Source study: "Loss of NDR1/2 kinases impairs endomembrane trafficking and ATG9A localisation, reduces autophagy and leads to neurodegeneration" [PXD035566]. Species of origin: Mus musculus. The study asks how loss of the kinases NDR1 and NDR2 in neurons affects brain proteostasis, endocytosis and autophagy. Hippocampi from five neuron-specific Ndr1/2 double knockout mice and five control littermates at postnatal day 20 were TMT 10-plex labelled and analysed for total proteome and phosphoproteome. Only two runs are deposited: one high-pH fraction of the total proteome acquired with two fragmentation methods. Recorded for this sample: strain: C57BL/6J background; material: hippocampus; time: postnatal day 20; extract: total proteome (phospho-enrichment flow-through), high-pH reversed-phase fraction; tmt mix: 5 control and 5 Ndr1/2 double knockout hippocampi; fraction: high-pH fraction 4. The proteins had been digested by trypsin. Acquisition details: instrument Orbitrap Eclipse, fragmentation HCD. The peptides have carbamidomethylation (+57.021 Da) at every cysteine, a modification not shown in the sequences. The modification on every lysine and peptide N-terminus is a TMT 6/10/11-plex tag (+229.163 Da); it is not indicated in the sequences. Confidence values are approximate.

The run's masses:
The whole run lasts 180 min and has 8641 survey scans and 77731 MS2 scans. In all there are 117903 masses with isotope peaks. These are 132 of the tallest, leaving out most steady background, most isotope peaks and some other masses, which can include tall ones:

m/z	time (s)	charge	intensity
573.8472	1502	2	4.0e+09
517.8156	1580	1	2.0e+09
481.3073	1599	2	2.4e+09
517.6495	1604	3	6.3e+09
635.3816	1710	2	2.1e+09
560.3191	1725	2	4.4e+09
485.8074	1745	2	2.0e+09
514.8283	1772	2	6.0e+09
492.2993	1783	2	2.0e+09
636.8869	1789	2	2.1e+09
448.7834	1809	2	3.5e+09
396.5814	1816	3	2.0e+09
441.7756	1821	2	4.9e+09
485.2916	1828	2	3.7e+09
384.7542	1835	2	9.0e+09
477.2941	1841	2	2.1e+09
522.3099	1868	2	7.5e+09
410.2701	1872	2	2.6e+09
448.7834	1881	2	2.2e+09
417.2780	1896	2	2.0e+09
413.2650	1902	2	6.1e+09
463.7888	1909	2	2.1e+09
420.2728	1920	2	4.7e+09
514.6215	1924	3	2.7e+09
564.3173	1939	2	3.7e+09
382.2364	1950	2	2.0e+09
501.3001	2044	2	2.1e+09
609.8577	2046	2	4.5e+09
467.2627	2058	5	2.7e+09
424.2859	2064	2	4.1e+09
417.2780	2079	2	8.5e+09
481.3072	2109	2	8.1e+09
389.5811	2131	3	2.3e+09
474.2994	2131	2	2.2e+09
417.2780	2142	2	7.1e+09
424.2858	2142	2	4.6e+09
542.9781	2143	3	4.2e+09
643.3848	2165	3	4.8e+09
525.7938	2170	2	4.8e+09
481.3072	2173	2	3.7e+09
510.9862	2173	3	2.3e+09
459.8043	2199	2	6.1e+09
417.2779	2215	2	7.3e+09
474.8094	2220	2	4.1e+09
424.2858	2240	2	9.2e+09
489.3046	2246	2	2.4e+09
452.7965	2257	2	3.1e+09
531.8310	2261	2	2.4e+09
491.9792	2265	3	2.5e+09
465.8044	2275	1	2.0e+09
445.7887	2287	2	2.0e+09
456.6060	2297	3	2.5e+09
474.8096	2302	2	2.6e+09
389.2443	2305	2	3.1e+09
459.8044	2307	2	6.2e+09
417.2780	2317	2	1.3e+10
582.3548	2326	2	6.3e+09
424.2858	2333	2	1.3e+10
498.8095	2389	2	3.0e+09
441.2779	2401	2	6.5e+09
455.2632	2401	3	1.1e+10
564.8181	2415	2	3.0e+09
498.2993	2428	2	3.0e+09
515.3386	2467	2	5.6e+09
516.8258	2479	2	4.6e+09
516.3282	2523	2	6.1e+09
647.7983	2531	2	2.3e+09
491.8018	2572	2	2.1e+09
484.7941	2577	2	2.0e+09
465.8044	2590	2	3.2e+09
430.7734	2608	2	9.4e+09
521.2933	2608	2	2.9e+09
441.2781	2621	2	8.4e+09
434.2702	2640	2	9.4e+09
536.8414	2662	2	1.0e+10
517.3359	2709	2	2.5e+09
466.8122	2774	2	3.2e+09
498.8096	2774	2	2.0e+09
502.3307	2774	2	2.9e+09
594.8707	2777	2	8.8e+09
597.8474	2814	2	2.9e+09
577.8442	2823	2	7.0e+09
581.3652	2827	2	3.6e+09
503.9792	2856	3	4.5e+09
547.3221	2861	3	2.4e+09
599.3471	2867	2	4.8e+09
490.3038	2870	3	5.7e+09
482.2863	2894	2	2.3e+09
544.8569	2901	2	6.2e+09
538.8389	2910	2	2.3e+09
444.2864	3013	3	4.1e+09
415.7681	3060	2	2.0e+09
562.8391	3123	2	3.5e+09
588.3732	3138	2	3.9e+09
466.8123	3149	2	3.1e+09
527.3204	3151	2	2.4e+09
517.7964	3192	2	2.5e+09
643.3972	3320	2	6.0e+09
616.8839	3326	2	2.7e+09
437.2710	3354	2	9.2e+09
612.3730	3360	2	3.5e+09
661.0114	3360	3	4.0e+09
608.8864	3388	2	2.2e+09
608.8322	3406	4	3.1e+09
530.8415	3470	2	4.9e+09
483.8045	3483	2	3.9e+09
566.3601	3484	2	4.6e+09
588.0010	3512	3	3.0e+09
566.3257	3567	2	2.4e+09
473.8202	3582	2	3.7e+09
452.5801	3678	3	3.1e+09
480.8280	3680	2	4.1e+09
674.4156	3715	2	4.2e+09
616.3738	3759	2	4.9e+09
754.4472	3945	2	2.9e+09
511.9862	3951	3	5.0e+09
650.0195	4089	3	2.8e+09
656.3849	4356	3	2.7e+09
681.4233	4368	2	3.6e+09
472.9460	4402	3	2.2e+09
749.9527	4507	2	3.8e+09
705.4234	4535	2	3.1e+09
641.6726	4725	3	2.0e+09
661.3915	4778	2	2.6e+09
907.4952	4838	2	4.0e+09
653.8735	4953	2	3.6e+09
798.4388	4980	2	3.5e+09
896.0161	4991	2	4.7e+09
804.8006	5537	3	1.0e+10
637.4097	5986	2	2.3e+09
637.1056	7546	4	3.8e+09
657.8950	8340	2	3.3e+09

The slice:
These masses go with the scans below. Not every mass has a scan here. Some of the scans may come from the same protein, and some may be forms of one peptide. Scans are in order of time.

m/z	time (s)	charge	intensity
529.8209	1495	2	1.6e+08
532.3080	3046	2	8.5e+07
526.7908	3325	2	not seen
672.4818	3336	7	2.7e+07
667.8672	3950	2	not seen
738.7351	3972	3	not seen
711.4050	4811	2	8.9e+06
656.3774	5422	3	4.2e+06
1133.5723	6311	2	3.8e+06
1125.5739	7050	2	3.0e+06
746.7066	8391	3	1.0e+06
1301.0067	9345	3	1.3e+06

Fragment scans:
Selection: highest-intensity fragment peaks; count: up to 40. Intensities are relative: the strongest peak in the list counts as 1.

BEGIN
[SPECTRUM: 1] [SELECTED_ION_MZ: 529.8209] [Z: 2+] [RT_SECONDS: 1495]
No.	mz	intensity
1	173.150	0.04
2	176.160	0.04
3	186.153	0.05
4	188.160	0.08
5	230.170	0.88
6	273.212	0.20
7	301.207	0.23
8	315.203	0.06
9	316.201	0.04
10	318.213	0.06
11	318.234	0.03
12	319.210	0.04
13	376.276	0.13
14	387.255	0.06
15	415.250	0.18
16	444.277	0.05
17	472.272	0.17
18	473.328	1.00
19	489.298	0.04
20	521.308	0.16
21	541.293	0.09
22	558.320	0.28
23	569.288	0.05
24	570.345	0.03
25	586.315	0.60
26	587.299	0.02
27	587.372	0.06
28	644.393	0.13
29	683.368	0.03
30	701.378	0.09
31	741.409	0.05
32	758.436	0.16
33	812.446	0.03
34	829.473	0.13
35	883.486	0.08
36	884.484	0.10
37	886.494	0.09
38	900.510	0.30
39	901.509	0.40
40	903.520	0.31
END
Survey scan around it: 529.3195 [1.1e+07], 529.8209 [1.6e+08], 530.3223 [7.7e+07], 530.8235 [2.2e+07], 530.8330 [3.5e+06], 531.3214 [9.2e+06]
Candidate: unidentified

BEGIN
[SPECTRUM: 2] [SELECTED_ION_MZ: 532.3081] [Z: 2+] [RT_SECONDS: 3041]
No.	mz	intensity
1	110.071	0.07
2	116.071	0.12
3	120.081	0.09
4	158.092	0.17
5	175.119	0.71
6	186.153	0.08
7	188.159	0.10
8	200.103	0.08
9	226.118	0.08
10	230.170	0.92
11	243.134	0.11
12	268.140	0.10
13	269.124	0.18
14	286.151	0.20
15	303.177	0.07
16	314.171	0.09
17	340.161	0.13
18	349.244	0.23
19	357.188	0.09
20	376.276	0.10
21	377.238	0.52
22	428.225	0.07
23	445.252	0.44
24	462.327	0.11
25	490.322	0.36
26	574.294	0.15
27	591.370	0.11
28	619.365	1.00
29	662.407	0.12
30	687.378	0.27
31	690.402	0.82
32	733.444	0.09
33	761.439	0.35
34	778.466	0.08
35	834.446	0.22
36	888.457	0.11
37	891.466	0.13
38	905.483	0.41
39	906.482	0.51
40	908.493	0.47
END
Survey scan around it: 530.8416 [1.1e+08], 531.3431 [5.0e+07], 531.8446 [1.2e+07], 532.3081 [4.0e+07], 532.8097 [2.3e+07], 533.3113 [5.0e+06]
Candidate: FIEAAQR
Estimated confidence: 99%
From: COP9 signalosome complex subunit 4 (Cops4, O88544)
Matched peaks:
b3	619.37
tag ion	230.17
b4	690.40
y1	175.12
b1	377.24
y4	445.25
b2	490.32
b5	761.44
y6	687.38
a1	349.24
y2-NH3	286.15
y1-NH3	158.09
y5	574.29
a4	662.41
a3	591.37
a2	462.33
internal IE	243.13
immonium F	120.08
internal IEA	314.17
y3-NH3	357.19
a5	733.44
internal AQ	200.10
y4-NH3	428.23
y2	303.18

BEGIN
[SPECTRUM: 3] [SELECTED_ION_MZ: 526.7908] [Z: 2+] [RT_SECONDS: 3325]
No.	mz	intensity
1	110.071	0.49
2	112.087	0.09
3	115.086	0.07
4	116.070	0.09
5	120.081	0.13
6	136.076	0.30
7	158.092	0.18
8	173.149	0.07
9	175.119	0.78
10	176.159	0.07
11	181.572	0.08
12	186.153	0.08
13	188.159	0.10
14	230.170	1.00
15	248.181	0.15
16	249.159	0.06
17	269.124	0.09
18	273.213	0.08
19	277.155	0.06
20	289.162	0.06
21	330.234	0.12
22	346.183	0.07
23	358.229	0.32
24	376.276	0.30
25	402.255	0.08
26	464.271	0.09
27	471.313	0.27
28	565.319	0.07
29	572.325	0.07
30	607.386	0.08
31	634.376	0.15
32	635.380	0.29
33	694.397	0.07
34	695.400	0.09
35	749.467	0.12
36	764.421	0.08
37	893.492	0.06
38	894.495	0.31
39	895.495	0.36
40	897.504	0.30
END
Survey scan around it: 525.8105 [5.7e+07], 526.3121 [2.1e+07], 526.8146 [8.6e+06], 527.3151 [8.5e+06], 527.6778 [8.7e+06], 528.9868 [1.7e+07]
Candidate: FSIEGNR isolated at M+1
Estimated confidence: 55%
Could also be: SFLGENR isolated at M+1 (prob. 40%)
More than one sequence is compatible with the scan.
From: Sodium channel protein type 1 subunit alpha (Scn1a, A2APX8), if the peptide is right
Matched peaks, assuming the first:
tag ion	230.17
y1	175.12
y1-NH3	158.09
immonium F	120.08
b2	464.27
immonium R-NH3	112.09
y3	346.18
y2	289.16

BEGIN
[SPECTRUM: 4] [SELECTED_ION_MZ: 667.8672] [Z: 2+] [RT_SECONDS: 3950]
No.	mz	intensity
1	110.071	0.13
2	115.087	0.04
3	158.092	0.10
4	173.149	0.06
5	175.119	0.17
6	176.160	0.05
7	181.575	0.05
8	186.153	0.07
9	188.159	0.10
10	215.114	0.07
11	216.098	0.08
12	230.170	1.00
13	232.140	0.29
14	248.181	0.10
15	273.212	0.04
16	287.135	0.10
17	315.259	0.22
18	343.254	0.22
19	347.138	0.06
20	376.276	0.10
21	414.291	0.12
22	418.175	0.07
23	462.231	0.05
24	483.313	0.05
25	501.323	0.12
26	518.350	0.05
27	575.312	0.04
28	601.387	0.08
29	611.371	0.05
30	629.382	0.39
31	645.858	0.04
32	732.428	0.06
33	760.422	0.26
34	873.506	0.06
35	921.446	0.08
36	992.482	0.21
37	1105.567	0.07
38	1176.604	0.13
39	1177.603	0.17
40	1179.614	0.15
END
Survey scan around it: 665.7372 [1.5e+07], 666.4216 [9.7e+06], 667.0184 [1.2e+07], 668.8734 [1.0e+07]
Candidate: IASQMITEGR
Estimated confidence: 99%
From: COP9 signalosome complex subunit 4 (Cops4, O88544)
Matched peaks:
tag ion	230.17
b4	629.38
y2	232.14
b5	760.42
a1	315.26
b1	343.25
y9	992.48
y1	175.12
b2	414.29
b3	501.32
y1-NH3	158.09
internal ASQ	287.14
y8	921.45
a4	601.39
internal SQ	216.10
internal ASQM	418.18
y2-NH3	215.11
b6	873.51
a5	732.43
internal SQM	347.14
b4-H2O	611.37
y4	462.23
b3-H2O	483.31
y5	575.31

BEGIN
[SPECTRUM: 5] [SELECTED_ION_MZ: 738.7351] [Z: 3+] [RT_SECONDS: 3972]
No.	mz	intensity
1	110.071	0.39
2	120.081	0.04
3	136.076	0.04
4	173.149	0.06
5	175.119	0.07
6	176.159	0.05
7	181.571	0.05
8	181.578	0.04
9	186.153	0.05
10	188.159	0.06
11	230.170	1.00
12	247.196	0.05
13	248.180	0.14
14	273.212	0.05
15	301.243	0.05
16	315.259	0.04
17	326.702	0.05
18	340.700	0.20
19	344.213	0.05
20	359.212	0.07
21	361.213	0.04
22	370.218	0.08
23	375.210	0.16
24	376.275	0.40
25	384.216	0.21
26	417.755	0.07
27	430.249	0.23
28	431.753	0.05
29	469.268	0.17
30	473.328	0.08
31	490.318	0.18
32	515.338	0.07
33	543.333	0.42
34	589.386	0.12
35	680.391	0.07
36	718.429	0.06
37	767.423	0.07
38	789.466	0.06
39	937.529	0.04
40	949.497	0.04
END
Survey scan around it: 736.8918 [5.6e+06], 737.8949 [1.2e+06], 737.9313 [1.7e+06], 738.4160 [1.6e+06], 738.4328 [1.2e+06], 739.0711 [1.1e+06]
Candidate: EALHSIGVQTCAEVNK
Estimated confidence: 99%
From: T-complex protein 11-like protein 2 (Tcp11l2, Q8K1H7)
Matched peaks:
tag ion	230.17
b3	543.33
y1	376.28
immonium H	110.07
b2	430.25
b5++	384.22
b4++	340.70
y2	490.32
b7++	469.27
b5-H2O++	375.21
y3	589.39
b1	359.21
b4	680.39
b5	767.42
a3	515.34
y5	789.47
y4	718.43
b6-H2O++	431.75
y6	949.50
b7	937.53

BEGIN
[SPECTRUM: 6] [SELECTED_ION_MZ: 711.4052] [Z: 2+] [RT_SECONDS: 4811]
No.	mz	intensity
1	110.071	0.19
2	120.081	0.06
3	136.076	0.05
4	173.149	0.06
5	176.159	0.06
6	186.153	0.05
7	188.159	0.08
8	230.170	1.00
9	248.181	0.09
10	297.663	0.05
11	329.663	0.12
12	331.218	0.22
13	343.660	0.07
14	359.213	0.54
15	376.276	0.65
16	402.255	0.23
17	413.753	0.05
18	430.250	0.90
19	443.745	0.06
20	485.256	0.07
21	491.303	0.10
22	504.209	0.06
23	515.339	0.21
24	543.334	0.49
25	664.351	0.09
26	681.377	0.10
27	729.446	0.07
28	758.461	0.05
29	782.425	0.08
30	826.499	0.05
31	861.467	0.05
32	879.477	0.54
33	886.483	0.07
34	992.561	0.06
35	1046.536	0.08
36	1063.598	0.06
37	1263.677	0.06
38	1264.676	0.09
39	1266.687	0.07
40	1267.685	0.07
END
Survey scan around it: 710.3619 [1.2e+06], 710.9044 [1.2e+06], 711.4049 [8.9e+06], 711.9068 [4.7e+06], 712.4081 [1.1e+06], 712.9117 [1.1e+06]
Candidate: EALPTW[Trp->Kynurenin]DK
Estimated confidence: 90%
From: COP9 signalosome complex subunit 4 (Cops4, O88544)
Matched peaks:
tag ion	230.17
b2	430.25
y1	376.28
b1	359.21
y5	879.48
b3	543.33
a2	402.26
a1	331.22
a3	515.34
y3	681.38
y2	491.30
y3-NH3	664.35
b7	1046.54
y4	782.43
internal PTW[Trp->Kynurenin]D	504.21
y7	1063.60
y6	992.56
y5-H2O	861.47

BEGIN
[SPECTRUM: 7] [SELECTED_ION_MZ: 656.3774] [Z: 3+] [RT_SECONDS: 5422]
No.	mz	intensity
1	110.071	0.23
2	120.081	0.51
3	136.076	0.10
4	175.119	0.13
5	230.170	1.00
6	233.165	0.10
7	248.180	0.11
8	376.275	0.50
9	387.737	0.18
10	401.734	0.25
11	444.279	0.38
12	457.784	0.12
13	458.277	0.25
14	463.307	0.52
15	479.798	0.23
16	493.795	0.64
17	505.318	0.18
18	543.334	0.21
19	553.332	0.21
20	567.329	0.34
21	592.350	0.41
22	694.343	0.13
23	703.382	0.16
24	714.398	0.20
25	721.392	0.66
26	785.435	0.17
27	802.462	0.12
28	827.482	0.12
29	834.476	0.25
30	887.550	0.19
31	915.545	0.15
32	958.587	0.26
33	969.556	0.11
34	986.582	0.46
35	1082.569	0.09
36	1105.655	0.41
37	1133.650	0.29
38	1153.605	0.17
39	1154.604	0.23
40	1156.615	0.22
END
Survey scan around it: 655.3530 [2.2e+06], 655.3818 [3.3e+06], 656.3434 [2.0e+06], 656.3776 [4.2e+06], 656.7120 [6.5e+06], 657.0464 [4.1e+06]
Candidate: LRSESIAFIEESK
Estimated confidence: 99%
From: Nitric oxide synthase 1 (Nos1, Q9Z0J4)
Matched peaks:
tag ion	230.17
y4	721.39
b7++	493.80
y2	463.31
immonium F	120.08
y1	376.28
b7	986.58
a8	1105.66
y3	592.35
b8++	567.33
b8	1133.65
a7	958.59
y5	834.48
b6++	458.28
b5++	401.73
a6	887.55
b5-NH3	785.44
y4-H2O	703.38
b6	915.55
b5	802.46
b7-NH3	969.56

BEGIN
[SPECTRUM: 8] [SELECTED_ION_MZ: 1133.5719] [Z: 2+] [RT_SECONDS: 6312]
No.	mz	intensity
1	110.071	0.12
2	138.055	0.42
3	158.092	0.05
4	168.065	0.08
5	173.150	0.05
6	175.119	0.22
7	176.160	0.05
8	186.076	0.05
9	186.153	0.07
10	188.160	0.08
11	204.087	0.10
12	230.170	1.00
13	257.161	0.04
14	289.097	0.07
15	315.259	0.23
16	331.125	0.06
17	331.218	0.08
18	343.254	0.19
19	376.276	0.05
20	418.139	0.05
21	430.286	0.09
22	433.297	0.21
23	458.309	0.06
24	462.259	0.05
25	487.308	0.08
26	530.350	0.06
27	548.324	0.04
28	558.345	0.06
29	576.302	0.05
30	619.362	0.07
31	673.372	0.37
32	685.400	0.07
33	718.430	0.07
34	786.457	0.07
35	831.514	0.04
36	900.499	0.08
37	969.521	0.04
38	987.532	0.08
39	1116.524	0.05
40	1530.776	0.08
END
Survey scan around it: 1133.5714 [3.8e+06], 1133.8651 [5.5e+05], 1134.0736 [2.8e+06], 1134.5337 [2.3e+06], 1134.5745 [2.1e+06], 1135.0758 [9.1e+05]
Candidate: ISGADINSICQESGM[Oxidation]LAVR
Estimated confidence: 99%
From: 26S proteasome regulatory subunit 6B (Psmc4, P54775)
Matched peaks:
tag ion	230.17
b5	673.37
a1	315.26
y1	175.12
b1	343.25
b2	430.29
b3	487.31
b8	987.53
b7	900.50
b6	786.46
y7-CH4SO	685.40
internal SGAD	331.13
b4	558.35
y4	458.31
a4	530.35
y1-NH3	158.09
internal CQE	418.14
y2-NH3	257.16
b8-H2O	969.52

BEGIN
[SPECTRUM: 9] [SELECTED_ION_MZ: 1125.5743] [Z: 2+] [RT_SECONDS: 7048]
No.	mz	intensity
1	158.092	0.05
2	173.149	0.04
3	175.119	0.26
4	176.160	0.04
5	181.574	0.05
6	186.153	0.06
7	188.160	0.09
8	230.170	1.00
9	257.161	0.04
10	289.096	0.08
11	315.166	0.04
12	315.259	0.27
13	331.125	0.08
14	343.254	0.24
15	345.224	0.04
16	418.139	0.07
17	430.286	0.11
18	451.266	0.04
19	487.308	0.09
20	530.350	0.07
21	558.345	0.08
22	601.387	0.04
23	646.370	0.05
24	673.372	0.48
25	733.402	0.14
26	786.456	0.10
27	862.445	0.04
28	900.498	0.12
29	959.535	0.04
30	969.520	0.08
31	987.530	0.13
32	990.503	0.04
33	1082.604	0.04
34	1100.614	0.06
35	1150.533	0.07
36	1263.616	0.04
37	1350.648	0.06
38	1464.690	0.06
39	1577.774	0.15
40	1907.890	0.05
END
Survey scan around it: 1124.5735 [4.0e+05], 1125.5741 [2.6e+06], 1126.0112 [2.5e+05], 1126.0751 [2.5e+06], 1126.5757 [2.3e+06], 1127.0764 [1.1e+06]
Compared with scan 8, the neutral mass is about 16.00 Da lighter. Recurring here: that scan's b2, b3, b4, b5, b6, b7, b8 and y1.
Candidate: ISGADINSICQESGMLAVR
Estimated confidence: 99%
From: 26S proteasome regulatory subunit 6B (Psmc4, P54775)
Matched peaks:
tag ion	230.17
b5	673.37
a1	315.26
y1	175.12
b1	343.25
y14	1577.77
y7	733.40
b8	987.53
b7	900.50
b2	430.29
b6	786.46
b3	487.31
internal CQ	289.10
b8-H2O	969.52
internal SGAD	331.13
b4	558.35
a4	530.35
y10	1150.53
internal CQE	418.14
y13	1464.69
y12	1350.65
b9	1100.61
y18	1907.89
y1-NH3	158.09
y6	646.37
y11	1263.62
y9	990.50
y3	345.22
internal INS	315.17
y2-NH3	257.16
y8	862.45
a8	959.54
b9-H2O	1082.60

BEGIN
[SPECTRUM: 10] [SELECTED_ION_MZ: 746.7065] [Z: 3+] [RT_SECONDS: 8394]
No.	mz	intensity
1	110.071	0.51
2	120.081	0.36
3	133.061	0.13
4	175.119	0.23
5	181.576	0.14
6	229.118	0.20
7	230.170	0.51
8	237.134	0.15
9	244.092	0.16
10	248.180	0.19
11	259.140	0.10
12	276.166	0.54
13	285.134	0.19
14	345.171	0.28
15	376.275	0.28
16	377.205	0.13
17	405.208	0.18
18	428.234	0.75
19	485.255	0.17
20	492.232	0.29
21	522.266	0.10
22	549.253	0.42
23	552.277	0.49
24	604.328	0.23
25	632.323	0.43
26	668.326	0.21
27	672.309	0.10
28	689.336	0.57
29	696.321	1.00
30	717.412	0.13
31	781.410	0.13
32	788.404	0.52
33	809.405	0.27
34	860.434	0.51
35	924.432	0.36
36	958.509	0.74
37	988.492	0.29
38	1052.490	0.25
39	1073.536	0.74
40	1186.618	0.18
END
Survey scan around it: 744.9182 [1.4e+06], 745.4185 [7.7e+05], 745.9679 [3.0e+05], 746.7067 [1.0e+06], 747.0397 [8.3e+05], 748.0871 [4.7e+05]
Candidate: M[Oxidation]N[Deamidated]GFIDQIDGIVHFETR
Estimated confidence: 99%
From: COP9 signalosome complex subunit 4 (Cops4, O88544)
Matched peaks:
b4	696.32
b2-CH4SO	428.23
y8	958.51
y9	1073.54
y5	689.34
y2	276.17
y6	788.40
b6-CH4SO	860.43
immonium H	110.07
tag ion	230.17
y4	552.28
b4-CH4SO	632.32
b3	549.25
b6	924.43
immonium F	120.08
b2	492.23
b7-CH4SO	988.49
y5++	345.17
b5	809.41
b7	1052.49
y1	175.12
a4	668.33
internal ID	229.12
internal HF	285.13
y3	405.21
y10	1186.62
b3-CH4SO	485.26
internal DQ	244.09
internal VH	237.13
b1	377.21
a5	781.41
y2-NH3	259.14
y5-NH3	672.31

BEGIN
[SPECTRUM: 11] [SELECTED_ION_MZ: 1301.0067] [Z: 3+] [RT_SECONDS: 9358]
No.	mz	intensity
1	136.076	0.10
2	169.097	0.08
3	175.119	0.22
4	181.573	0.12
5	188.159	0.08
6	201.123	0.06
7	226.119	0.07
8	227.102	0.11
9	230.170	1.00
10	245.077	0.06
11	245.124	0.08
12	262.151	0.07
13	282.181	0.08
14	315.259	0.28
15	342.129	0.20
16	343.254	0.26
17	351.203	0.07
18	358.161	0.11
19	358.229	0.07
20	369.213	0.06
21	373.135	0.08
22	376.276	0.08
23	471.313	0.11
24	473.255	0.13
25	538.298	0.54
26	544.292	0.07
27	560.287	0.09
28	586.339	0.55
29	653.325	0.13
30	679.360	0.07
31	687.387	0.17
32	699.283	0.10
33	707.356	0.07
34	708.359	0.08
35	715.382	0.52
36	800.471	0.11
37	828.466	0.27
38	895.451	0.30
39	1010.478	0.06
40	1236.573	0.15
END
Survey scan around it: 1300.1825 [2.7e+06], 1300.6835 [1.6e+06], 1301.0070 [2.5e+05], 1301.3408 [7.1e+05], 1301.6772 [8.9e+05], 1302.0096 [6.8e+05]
Candidate: IQDEIPALSVSRPQTGLSFLGPEPEDLEDLYSR
Estimated confidence: 90%
From: 26S proteasome regulatory subunit 6B (Psmc4, P54775)
Matched peaks:
tag ion	230.17
b3	586.34
y4	538.30
b4	715.38
y7	895.45
a1	315.26
b5	828.47
b1	343.25
y1	175.12
internal PED	342.13
a4	687.39
y10	1236.57
y5	653.33
internal PE	227.10
internal DEI	358.16
a5	800.47
b2	471.31
immonium Y	136.08
internal PEDLED	699.28
internal QDE	373.14
internal PA	169.10
y2-NH3	245.12
internal IPA	282.18
internal PQ	226.12
y2	262.15
y8	1010.48
internal DE	245.08
internal PALS	369.21
internal LS	201.12

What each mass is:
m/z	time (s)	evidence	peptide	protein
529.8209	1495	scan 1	unknown	-
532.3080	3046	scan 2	FIEAAQR	Cops4
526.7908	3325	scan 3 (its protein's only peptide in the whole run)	FSIEGNR isolated at M+1 (uncertain)	Scn1a, if the peptide is right (rests on one peptide)
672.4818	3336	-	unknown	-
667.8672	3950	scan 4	IASQMITEGR	Cops4
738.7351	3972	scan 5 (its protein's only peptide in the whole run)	EALHSIGVQTCAEVNK	Tcp11l2 (rests on one peptide)
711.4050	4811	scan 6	EALPTW[Trp->Kynurenin]DK	Cops4
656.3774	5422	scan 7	LRSESIAFIEESK	Nos1
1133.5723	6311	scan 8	ISGADINSICQESGM[Oxidation]LAVR	Psmc4
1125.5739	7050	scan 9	ISGADINSICQESGMLAVR	Psmc4
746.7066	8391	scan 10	M[Oxidation]N[Deamidated]GFIDQIDGIVHFETR	Cops4
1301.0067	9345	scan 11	IQDEIPALSVSRPQTGLSFLGPEPEDLEDLYSR	Psmc4

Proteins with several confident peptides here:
- Scans 2, 4, 6 and 10: 4 peptides of COP9 signalosome complex subunit 4 (Cops4, O88544). These scans cover residues 201-207 and 338-372 of its 406 residues.
- Scans 8, 9 and 11: 2 peptides of 26S proteasome regulatory subunit 6B (Psmc4, P54775). These scans cover residues 11-43 and 370-388 of its 418 residues.